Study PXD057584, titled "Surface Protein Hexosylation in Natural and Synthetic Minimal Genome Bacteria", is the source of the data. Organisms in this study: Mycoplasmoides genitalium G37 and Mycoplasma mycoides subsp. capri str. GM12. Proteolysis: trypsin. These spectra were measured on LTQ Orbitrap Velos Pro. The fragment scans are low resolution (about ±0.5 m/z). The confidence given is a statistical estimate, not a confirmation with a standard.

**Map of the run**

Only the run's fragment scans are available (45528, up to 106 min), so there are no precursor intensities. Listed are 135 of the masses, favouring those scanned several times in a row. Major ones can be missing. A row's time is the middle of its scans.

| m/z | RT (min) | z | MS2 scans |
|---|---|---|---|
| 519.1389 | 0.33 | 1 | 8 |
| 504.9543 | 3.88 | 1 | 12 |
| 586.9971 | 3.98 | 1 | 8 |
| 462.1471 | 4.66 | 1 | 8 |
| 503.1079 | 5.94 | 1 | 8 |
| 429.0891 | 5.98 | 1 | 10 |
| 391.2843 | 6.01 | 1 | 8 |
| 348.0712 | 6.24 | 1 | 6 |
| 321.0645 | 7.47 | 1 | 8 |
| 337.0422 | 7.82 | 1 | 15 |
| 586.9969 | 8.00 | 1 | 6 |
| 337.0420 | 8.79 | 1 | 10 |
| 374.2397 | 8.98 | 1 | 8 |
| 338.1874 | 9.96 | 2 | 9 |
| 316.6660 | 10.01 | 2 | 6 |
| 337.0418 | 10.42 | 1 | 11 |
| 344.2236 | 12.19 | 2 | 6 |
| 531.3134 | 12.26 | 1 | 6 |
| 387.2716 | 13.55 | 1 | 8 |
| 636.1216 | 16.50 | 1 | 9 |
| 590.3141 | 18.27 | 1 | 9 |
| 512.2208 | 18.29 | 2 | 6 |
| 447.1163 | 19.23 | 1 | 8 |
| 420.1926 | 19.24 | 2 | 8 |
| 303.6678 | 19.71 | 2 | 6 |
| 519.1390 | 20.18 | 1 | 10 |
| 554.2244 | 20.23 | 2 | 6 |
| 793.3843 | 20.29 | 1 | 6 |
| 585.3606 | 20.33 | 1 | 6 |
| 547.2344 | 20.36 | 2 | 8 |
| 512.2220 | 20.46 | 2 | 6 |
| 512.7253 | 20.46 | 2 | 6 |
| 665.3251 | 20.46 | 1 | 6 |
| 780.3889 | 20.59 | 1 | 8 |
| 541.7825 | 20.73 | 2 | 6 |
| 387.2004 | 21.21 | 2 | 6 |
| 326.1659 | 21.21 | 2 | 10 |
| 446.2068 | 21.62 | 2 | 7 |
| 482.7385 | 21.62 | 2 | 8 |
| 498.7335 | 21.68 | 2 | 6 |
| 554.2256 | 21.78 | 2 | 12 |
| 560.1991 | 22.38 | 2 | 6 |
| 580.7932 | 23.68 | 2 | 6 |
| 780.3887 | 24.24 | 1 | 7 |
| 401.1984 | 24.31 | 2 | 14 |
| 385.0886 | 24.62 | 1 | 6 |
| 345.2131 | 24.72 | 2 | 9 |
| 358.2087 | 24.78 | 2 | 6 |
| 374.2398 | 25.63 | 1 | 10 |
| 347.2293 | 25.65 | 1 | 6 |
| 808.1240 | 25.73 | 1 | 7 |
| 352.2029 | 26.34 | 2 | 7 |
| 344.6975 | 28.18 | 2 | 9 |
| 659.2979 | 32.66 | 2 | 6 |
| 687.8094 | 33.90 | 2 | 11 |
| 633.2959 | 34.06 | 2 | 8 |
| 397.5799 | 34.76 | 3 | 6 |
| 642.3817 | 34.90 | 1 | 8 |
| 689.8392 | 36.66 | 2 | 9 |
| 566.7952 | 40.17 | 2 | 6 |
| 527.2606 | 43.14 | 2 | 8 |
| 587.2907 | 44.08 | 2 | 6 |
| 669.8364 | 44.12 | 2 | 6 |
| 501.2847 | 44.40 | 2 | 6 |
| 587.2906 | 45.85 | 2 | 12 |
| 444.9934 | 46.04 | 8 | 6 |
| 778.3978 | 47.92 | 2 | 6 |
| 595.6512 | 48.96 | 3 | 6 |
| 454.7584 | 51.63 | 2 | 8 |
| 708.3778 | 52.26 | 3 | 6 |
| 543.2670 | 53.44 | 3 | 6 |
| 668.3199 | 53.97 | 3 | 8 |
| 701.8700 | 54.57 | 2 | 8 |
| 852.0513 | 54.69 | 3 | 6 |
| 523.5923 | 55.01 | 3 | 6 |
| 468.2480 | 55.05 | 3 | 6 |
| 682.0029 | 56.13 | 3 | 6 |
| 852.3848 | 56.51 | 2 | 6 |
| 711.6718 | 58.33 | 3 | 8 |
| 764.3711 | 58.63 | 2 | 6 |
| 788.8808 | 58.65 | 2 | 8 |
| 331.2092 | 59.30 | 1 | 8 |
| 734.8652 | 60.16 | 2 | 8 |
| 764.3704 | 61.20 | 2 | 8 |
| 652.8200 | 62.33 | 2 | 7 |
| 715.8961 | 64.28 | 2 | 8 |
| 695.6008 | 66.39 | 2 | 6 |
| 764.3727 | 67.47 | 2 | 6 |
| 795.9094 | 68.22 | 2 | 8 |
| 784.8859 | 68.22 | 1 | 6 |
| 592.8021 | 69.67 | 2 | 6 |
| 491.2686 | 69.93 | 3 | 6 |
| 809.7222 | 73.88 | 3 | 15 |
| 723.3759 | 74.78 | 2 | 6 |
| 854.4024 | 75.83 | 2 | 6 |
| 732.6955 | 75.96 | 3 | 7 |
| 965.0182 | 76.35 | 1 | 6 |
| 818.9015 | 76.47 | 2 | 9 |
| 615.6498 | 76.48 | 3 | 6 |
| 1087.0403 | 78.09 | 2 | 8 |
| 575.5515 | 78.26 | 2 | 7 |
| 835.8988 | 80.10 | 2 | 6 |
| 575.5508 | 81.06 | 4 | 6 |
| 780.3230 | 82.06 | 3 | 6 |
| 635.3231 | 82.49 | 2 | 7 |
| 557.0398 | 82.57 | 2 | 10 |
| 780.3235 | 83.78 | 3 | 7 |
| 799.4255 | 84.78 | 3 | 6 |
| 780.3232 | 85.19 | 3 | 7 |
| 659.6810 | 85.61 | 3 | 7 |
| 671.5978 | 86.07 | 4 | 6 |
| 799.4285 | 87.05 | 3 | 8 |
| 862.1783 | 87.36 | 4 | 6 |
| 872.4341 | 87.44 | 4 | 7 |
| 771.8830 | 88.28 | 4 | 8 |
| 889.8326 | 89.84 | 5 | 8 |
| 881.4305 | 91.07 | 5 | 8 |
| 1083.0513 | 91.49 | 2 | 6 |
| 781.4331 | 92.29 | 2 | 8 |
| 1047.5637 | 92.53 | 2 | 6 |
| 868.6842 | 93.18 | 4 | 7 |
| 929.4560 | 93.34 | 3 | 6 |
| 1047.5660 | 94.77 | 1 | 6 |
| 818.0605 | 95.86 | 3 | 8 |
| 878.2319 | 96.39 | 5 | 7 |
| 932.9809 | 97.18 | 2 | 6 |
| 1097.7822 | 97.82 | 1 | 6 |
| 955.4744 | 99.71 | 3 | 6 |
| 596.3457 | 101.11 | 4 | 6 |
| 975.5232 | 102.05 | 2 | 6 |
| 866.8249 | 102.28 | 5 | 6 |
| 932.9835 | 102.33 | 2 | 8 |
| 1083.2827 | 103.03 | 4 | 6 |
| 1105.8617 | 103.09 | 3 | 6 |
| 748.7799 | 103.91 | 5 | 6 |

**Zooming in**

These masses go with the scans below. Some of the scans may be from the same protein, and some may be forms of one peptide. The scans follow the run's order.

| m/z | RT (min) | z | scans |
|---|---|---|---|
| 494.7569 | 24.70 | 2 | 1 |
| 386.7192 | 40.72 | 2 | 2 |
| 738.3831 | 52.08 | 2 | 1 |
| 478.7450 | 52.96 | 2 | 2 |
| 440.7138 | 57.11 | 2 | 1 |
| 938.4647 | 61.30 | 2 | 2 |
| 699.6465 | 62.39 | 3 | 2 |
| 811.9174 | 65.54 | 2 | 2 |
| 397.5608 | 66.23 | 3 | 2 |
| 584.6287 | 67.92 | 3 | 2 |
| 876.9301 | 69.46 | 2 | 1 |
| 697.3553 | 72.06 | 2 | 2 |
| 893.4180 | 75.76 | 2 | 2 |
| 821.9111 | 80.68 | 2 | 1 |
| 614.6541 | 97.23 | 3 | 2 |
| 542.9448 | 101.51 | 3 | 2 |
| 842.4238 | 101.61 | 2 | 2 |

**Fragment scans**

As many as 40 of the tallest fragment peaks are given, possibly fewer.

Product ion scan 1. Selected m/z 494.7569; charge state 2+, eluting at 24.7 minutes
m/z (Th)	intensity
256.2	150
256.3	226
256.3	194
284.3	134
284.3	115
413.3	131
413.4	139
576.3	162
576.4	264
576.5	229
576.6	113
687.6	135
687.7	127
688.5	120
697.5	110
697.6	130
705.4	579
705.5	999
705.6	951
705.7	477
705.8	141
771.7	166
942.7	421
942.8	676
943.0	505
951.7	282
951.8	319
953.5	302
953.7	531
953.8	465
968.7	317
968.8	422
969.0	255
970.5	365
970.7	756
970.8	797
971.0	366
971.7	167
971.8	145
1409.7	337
Top hit: GIIEGSEQR
Probability correct: 35%
Assignments: 256.3 a3 | 284.3 b3 | 413.4 b4 | 576.4 y5 | 687.6 y6-18 | 705.5 y6

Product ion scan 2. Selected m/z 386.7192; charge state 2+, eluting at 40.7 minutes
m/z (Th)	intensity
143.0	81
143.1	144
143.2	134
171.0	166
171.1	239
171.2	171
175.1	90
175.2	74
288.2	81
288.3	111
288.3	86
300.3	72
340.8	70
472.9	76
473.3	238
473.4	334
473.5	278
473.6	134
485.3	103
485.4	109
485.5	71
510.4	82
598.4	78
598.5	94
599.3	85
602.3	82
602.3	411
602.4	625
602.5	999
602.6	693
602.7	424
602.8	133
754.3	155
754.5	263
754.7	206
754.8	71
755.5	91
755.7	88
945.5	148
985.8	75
Top hit: GLENALR
Probability correct: 35%
Assignments: 143.1 a2 | 171.1 b2 | 175.1 y1 | 288.3 y2 | 300.3 b3 | 473.4 y4 | 485.4 b5 | 598.5 b6 | 602.5 y5

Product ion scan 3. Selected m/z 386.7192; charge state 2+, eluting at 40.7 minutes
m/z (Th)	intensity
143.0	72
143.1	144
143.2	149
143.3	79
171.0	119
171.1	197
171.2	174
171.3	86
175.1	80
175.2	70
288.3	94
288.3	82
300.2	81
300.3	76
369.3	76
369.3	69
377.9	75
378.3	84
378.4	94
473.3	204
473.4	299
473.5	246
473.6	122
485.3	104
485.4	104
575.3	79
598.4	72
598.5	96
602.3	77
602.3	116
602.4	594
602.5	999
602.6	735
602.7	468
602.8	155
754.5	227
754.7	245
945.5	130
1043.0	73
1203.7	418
Top hit: GLENALR
Probability correct: 30%
Assignments: 143.2 a2 | 171.1 b2 | 175.1 y1 | 288.3 y2 | 300.2 b3 | 377.9 precursor-18(2+) | 473.4 y4 | 485.4 b5 | 598.5 b6 | 602.5 y5

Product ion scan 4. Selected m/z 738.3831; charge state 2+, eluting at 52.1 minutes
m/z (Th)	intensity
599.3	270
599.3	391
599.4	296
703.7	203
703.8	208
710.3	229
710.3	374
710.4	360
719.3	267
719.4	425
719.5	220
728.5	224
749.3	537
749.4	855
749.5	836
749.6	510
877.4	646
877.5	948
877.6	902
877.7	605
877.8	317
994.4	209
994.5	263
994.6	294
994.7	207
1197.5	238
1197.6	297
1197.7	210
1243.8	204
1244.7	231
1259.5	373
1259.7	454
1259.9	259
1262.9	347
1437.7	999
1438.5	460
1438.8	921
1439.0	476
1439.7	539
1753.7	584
Top hit: NVATNVGAPQVSYR
Probability correct: 55%
Assignments: 599.3 b6 | 710.3 b8-17 | 749.4 y6 | 877.5 y8 | 1244.7 y12-18 | 1262.9 y12

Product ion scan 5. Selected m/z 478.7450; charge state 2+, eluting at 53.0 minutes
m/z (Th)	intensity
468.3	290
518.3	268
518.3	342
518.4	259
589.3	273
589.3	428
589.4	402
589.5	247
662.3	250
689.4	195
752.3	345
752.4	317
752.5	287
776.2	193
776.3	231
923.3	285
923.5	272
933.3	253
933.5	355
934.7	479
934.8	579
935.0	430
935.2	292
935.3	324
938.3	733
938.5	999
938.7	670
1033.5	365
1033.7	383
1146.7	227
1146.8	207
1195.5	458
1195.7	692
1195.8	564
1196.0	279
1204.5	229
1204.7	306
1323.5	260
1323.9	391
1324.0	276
Top hit: FGYATELR
Probability correct: 75%
Assignments: 518.3 y4 | 589.3 y5 | 752.3 y6

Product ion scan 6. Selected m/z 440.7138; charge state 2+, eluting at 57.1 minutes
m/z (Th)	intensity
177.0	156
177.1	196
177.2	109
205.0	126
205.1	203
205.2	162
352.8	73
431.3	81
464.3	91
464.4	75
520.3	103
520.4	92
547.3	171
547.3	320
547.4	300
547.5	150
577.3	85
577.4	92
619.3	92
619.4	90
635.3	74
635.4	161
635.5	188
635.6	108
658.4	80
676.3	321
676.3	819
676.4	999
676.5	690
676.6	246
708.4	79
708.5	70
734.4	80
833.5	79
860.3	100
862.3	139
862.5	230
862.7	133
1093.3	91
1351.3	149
Top hit: GFEWVDK
Probability correct: 99%
Assignments: 177.1 a2 | 205.1 b2 | 520.3 b4 | 547.3 y4 | 619.3 b5 | 658.4 y5-18 | 676.4 y5 | 734.4 b6

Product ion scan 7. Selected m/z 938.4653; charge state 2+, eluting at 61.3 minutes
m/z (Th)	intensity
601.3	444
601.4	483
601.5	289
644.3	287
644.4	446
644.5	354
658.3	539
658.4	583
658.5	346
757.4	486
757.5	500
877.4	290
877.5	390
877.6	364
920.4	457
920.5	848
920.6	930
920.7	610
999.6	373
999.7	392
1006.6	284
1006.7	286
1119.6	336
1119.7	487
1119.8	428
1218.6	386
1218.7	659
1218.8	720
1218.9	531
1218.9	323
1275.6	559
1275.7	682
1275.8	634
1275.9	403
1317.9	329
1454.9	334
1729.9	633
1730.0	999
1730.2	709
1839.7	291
Top hit: (+57.02)-GSYGHVVIEFEPNKDK
Probability correct: 60%
Competing matches: GSYGH(+57.02)VVIEFEPNKDK - 5%
Assignments, taking the likeliest candidate: 601.4 y5 | 658.4 b6 | 757.5 b7 | 877.5 y7 | 999.7 b9 | 1006.7 y8 | 1119.7 y9 | 1218.8 y10 | 1275.7 b11 | 1317.9 y11 | 1454.9 y12 | 1730.0 b15

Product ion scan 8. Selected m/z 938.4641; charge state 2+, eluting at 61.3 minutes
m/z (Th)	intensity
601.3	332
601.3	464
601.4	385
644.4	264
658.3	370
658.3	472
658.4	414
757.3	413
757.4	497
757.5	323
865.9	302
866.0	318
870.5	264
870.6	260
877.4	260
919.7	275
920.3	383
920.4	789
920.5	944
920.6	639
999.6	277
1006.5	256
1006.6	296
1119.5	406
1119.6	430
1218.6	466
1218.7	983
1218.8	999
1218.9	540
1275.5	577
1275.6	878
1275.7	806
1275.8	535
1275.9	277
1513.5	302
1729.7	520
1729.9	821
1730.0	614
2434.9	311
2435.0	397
Top hit: GSYGH(+57.02)VVIEFEPNKDK
Probability correct: 25%
Competing matches: (+57.02)-GSYGHVVIEFEPNKDK - 5%
Assignments, taking the likeliest candidate: 601.3 y5 | 658.3 b6 | 757.4 b7 | 870.5 b8 | 877.4 y7 | 999.6 b9 | 1006.6 y8 | 1119.6 y9 | 1218.8 y10 | 1275.6 b11 | 1729.9 b15

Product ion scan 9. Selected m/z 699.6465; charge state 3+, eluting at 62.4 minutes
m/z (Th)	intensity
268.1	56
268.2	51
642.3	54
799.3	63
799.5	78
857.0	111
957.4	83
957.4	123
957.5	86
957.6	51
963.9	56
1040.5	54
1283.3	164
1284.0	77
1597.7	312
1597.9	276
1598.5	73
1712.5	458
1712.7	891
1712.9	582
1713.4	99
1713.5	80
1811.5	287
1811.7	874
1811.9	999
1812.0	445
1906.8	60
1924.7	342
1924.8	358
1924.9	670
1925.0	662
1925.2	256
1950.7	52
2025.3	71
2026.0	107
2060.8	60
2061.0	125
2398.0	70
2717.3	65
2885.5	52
Top hit: ATIVDGSMHEVDSNEMAYK
Probability correct: 90%
Assignments: 268.1 b3-18 | 642.3 y17(3+) | 799.5 y14(2+) | 857.0 y15(2+) | 957.4 y8 | 1597.7 y14 | 1712.7 y15 | 1811.9 y16 | 1906.8 y17-18 | 1924.9 y17 | 1950.7 b18 | 2026.0 y18

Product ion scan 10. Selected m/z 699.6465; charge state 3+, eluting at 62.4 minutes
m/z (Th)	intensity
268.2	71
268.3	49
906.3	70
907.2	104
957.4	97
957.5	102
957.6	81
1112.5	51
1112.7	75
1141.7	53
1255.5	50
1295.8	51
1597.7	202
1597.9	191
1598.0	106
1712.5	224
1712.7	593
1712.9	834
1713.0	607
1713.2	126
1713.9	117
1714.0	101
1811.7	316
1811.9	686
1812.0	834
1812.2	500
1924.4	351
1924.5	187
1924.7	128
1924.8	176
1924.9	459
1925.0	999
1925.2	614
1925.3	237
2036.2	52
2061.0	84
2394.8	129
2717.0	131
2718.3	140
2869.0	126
Same precursor as scan 9 and at about the same time. Recurring here: scan 9's y8, y14, y15, y16 and y17.
Top hit: ATIVDGSMHEVDSNEMAYK
Probability correct: 90%
Assignments: 268.2 b3-18 | 906.3 y16(2+) | 957.5 y8 | 1112.7 a11 | 1255.5 b12 | 1597.7 y14 | 1712.9 y15 | 1812.0 y16 | 1925.0 y17

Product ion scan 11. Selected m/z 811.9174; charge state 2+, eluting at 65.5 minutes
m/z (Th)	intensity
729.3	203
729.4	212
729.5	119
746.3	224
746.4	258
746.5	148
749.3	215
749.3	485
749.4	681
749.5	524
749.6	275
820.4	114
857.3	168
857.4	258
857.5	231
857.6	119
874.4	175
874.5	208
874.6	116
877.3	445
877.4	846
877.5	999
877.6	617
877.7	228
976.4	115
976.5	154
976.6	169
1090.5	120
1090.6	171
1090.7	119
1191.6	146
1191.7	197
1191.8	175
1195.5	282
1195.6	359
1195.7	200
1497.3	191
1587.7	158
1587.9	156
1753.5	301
Top hit: FNVATNVGAPQVSYR
Probability correct: 90%
Assignments: 729.3 b7-17 or y14-18(2+) | 746.4 b7 | 749.4 y6 | 820.4 y7 | 857.4 b9-17 | 874.5 b9 | 877.5 y8 | 976.6 y9 | 1090.6 y10 | 1191.7 y11

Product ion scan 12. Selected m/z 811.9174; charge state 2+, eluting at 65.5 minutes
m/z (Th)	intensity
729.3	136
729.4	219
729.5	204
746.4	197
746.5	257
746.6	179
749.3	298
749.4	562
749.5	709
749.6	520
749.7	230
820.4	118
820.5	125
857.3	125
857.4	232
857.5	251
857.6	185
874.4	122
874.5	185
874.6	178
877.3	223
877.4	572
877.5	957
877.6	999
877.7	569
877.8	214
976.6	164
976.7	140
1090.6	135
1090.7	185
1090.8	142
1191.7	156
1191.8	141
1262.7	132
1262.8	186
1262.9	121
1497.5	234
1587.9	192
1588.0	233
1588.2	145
The same precursor as scan 11 and at about the same time. Recurring here: that scan's b7, b9, y6, y7, y8, y9, y10 and y11.
Top hit: FNVATNVGAPQVSYR
Probability correct: 99%
Assignments: 729.4 b7-17 | 746.5 b7 | 749.5 y6 | 820.5 y7 | 857.5 b9-17 | 874.5 b9 | 877.6 y8 | 976.6 y9 | 1090.7 y10 | 1191.7 y11 | 1262.8 y12

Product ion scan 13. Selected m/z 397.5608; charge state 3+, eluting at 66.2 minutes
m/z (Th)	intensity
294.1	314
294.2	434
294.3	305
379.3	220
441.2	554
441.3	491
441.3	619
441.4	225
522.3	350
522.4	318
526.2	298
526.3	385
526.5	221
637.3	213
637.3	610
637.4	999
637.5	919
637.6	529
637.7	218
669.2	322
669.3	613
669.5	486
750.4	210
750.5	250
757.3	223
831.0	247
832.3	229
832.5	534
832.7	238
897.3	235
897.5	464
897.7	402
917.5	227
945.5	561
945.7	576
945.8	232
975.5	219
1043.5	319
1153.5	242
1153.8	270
Top hit: RHFLDYLVK
Probability correct: 99%
Assignments: 294.2 b2 | 441.3 b3 | 522.3 y4 | 637.4 y5 | 669.3 b5 | 750.5 y6 | 832.5 b6 | 897.5 y7 | 945.7 b7

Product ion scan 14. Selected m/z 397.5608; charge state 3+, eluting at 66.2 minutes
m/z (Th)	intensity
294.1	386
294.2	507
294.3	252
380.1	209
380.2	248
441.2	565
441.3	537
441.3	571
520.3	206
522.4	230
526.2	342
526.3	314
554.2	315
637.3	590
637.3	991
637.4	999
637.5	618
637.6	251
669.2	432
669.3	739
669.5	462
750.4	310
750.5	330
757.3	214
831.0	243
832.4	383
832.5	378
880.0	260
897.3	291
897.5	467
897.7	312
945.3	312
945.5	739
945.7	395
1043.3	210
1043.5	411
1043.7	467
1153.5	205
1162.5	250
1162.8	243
Same precursor as scan 13 and at about the same time. The peaks in common include scan 13's b3, b5, b6, b7, y4, y5, y6 and y7.
Top hit: RHFLDYLVK
Probability correct: 99%
Assignments: 294.2 b2 | 441.3 b3 | 522.4 y4 | 554.2 b4 | 637.4 y5 | 669.3 b5 | 750.5 y6 | 832.4 b6 | 897.5 y7 | 945.5 b7

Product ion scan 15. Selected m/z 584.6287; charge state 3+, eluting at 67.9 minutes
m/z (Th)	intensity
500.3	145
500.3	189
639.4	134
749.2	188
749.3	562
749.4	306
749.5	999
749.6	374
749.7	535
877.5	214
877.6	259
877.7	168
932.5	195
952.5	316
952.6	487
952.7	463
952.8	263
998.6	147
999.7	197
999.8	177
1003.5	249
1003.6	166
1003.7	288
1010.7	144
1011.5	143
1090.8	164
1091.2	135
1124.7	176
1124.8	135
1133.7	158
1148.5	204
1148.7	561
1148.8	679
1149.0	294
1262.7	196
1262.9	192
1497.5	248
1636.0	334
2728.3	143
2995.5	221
Against scan 11, this peptide measures about 129.04 Da heavier. Recurring here: scan 11's y6, y8 and y10. Moved by the same mass: scan 11's b9 to 1003.7 (b10 here).
Top hit: EFNVATNVGAPQVSYR
Probability correct: 90%
Assignments: 749.5 y6 | 877.6 y8 | 932.5 b9 | 1003.7 b10 | 1090.8 y10 | 1262.7 y12

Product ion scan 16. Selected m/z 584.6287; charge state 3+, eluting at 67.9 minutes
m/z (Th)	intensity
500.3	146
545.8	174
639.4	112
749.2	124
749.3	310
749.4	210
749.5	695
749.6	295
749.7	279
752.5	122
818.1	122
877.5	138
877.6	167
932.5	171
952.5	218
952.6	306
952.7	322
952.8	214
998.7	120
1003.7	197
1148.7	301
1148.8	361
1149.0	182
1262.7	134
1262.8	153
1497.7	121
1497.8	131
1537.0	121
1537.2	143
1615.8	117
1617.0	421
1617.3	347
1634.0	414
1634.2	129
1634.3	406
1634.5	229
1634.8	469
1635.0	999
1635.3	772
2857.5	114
The same precursor as scan 15 and at about the same time. The peaks in common include scan 15's b9, b10, y6, y8 and y12.
Top hit: EFNVATNVGAPQVSYR
Probability correct: 90%
Assignments: 545.8 y10(2+) | 749.5 y6 | 877.6 y8 | 932.5 b9 | 1003.7 b10 | 1262.8 y12

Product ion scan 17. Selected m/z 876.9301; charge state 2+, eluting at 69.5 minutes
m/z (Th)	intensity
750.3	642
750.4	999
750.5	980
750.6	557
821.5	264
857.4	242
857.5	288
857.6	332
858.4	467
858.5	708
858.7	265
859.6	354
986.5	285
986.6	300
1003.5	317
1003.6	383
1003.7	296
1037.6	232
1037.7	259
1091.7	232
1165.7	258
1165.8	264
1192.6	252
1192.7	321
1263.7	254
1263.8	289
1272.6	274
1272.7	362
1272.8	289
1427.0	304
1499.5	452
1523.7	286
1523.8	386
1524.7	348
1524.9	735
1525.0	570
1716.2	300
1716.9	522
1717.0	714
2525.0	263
Top hit: EFNVATNVGAPQ(+0.98)VSYR
Probability correct: 85%
Assignments: 750.4 y6 | 821.5 y7 | 857.6 b8-18 | 858.5 b8-17 | 986.6 b10-17 | 1003.6 b10 | 1091.7 y10 | 1192.7 y11 | 1263.8 y12

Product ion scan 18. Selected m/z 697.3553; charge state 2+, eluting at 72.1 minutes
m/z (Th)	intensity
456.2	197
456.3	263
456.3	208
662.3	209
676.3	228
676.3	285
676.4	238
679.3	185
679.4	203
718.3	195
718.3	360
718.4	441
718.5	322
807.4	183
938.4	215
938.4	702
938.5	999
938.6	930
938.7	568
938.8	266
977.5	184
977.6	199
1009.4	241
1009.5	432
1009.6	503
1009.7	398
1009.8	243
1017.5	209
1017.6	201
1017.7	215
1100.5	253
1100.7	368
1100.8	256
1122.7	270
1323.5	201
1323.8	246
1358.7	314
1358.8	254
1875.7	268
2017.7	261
Top hit: N(+0.98)GVIAGYPM(+15.99)IDVK
Probability correct: 75%
Assignments: 456.3 b5 | 676.3 b7 | 718.4 y6 | 938.5 y8 | 1009.6 y9 | 1122.7 y10

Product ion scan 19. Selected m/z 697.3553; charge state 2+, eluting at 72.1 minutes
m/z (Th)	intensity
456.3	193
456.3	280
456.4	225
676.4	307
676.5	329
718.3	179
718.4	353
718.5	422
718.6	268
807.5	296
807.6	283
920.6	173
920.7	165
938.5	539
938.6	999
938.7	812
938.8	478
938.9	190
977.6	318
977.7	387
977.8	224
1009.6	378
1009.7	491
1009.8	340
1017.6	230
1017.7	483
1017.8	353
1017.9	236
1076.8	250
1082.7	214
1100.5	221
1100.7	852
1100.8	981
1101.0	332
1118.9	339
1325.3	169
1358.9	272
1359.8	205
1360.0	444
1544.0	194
Top hit: N(+0.98)GVIAGYPM(+15.99)IDVK
Probability correct: 45%
Assignments: 456.3 b5 | 676.5 b7 | 718.5 y6 | 920.6 b9 | 938.6 y8 | 1009.7 y9

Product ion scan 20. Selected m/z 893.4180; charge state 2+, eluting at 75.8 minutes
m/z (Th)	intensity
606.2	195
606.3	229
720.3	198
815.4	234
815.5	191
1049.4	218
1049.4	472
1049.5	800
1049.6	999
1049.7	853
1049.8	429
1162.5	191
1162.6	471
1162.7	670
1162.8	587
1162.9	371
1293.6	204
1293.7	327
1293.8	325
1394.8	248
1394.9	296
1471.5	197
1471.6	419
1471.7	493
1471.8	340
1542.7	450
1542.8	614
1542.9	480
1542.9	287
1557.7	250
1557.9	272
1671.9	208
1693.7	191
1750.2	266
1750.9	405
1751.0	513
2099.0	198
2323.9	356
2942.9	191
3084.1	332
Top hit: (+57.02)-GNYTMIFSHYAEAPK
Probability correct: 65%
Assignments: 606.3 b5-18 | 720.3 b6-17 | 815.4 y7 | 1049.6 y9 | 1162.7 y10 | 1293.7 y11 | 1394.9 y12 | 1471.7 b12 | 1542.8 b13 | 1557.9 y13 | 1671.9 y14

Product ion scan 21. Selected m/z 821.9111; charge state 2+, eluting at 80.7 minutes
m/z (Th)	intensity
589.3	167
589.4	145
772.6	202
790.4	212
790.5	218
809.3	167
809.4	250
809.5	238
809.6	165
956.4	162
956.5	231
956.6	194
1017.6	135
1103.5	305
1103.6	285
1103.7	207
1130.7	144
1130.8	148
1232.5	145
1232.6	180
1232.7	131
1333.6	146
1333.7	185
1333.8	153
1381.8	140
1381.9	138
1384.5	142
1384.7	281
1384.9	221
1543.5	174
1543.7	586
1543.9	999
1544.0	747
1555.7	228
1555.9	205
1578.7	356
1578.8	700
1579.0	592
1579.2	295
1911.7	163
Top hit: VPLTEM(+15.99)FGYATELR
Probability correct: 90%
Assignments: 589.3 y5 | 772.6 y13(2+) | 809.4 y7 | 956.5 y8 | 1103.5 y9 | 1232.6 y10 | 1333.7 y11 | 1543.9 y13

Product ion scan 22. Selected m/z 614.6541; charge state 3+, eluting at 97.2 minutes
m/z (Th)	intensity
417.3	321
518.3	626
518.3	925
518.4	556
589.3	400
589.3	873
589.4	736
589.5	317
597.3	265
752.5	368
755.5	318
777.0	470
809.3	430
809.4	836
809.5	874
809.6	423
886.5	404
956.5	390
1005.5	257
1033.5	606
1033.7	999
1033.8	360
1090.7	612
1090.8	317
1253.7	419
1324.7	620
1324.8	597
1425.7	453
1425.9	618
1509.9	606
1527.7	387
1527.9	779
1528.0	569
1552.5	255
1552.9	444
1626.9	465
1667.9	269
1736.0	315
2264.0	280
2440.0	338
Compared with scan 21, the neutral mass is about 199.13 Da heavier. The peaks in common include that scan's y5, y7 and y8.
Top hit: SKVPLTEMFGYATELR
Probability correct: 99%
Assignments: 417.3 y3 | 518.3 y4 | 589.3 y5 | 752.5 y6 | 755.5 b7 | 809.5 y7 | 886.5 b8 | 956.5 y8 | 1005.5 a9 | 1033.7 b9 | 1090.7 b10 | 1253.7 b11 | 1324.7 b12 | 1425.9 b13 | 1527.9 y13 | 1626.9 y14 | 1667.9 b15

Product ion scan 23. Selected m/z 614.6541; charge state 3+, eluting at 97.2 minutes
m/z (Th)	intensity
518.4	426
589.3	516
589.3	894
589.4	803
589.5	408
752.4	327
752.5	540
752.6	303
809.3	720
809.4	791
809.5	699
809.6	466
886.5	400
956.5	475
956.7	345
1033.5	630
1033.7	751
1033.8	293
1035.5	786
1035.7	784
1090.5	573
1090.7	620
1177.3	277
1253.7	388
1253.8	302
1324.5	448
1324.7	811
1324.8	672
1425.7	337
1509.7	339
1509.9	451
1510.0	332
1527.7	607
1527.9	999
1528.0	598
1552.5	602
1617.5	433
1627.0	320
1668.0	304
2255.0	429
The same precursor as scan 22 and at about the same time. The peaks in common include scan 22's b15, y4, y5, y6, y7, y8, y13 and y14.
Top hit: SKVPLTEMFGYATELR
Probability correct: 99%
Assignments: 518.4 y4 | 589.3 y5 | 752.5 y6 | 809.4 y7 | 886.5 b8 | 956.5 y8 | 1033.7 b9 | 1090.7 b10 | 1253.7 b11 | 1324.7 b12 | 1425.7 b13 | 1527.9 y13 | 1627.0 y14 | 1668.0 b15

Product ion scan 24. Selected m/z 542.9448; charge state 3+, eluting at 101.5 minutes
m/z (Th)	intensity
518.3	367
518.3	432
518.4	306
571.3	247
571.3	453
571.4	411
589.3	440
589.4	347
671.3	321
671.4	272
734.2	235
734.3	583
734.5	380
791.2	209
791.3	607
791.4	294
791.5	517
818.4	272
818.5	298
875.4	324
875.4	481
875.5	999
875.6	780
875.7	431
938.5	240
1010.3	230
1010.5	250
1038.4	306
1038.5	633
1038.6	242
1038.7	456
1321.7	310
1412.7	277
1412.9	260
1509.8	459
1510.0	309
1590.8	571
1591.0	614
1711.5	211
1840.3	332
Against scan 22, this peptide measures about 215.13 Da lighter. Shared peaks include scan 22's y4 and y5. Shifted by that mass: that scan's b8 to 671.3 (b6 here), b9 to 818.5 (b7 here), b10 to 875.5 (b8 here), b11 to 1038.5 (b9 here).
Top hit: VPLTEMFGYATELR
Probability correct: 90%
Assignments: 518.3 y4 | 571.3 y5-18 | 589.3 y5 | 671.3 b6 | 791.4 y7-18 | 818.5 b7 | 875.5 b8 | 938.5 y8-18 | 1010.5 a9 | 1038.5 b9 | 1412.7 y12-18

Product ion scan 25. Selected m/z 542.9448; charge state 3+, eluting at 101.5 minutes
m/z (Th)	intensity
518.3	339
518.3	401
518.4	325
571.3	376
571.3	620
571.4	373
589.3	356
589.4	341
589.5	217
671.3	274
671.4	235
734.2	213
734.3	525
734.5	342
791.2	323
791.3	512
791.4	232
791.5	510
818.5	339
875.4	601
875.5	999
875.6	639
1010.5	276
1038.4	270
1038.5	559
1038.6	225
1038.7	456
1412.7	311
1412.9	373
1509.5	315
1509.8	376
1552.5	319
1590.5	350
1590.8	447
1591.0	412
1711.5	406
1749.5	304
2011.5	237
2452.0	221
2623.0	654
Same precursor as scan 24 and at about the same time. The peaks in common include scan 24's b6, b7, b8, b9, y4 and y5.
Top hit: VPLTEMFGYATELR
Probability correct: 90%
Assignments: 518.3 y4 | 589.3 y5 | 671.3 b6 | 791.4 y7-18 | 818.5 b7 | 875.5 b8 | 1010.5 a9 | 1038.5 b9

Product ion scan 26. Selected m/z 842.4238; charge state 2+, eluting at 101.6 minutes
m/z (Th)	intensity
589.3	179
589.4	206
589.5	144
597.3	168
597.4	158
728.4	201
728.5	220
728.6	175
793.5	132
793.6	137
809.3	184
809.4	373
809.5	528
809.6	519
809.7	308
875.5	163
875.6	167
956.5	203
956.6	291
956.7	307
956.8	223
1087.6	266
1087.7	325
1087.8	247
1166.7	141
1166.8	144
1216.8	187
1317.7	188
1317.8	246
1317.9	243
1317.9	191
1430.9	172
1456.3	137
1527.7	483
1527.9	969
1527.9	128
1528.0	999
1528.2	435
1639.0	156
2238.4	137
Against scan 24, this peptide measures about 57.02 Da heavier. Shared peaks include scan 24's y5. Moved by the same mass: scan 24's b6 to 728.5, b7 to 875.6.
Top hit: (+57.02)-VPLTEMFGYATELR
Probability correct: 85%
Assignments: 589.4 y5 | 597.3 b5 | 728.5 b6 | 809.5 y7 | 875.6 b7 | 956.7 y8 | 1087.7 y9 | 1166.8 b10 | 1216.8 y10 | 1317.8 y11 | 1430.9 y12 | 1528.0 y13

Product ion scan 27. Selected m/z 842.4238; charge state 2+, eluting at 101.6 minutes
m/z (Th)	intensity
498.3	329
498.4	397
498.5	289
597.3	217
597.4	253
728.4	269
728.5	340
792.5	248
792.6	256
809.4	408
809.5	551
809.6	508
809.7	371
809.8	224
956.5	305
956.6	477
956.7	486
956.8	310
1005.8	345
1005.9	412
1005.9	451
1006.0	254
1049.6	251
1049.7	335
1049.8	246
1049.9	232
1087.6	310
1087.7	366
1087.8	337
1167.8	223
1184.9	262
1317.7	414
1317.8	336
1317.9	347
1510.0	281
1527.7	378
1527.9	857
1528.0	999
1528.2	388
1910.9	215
Top hit: (+57.02)-VPLTEMFGYATELR
Probability correct: 40%
Assignments: 597.4 b5 | 728.5 b6 | 792.6 y7-17 | 809.5 y7 | 956.7 y8 | 1087.7 y9 | 1317.7 y11 | 1510.0 b13 | 1528.0 y13

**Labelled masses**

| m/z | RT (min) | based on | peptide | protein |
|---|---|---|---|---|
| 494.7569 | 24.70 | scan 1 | GIIEGSEQR (only a guess) | fusA, if the peptide is right |
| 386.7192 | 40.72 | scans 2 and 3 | GLENALR (only a guess) | fusA, if the peptide is right |
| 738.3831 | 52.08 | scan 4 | NVATNVGAPQVSYR (uncertain) | fusA, if the peptide is right |
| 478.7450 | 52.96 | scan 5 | FGYATELR (uncertain) | fusA, if the peptide is right |
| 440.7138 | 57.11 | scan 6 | GFEWVDK | fusA |
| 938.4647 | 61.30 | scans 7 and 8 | (+57.02)-GSYGHVVIEFEPNKDK (uncertain) | fusA, if the peptide is right |
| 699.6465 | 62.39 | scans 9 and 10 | ATIVDGSMHEVDSNEMAYK | fusA |
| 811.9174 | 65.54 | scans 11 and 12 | FNVATNVGAPQVSYR | fusA |
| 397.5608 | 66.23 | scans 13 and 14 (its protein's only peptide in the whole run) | RHFLDYLVK | rpsO (rests on one peptide) |
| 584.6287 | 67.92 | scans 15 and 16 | EFNVATNVGAPQVSYR | fusA |
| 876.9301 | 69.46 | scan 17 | EFNVATNVGAPQ(+0.98)VSYR | fusA |
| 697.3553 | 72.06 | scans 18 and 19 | N(+0.98)GVIAGYPM(+15.99)IDVK (uncertain) | fusA, if the peptide is right |
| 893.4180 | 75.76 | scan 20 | (+57.02)-GNYTMIFSHYAEAPK (uncertain) | fusA, if the peptide is right |
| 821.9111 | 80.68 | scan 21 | VPLTEM(+15.99)FGYATELR | fusA |
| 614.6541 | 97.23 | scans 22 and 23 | SKVPLTEMFGYATELR | fusA |
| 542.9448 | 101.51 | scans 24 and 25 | VPLTEMFGYATELR | fusA |
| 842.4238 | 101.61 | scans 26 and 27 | (+57.02)-VPLTEMFGYATELR | fusA |

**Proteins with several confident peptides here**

- Scans 6, 9, 10, 11, 12, 15, 16, 17, 21, 22, 23, 24, 25 and 26: 6 peptides of Elongation factor G (fusA, Q6MU82, Mycoplasma mycoides). These scans cover residues 466-481, 518-524, 561-579 and 641-656 of its 689 residues. Scans 1, 2, 3, 4, 5, 7, 8, 18, 19, 20 and 27 may belong here too.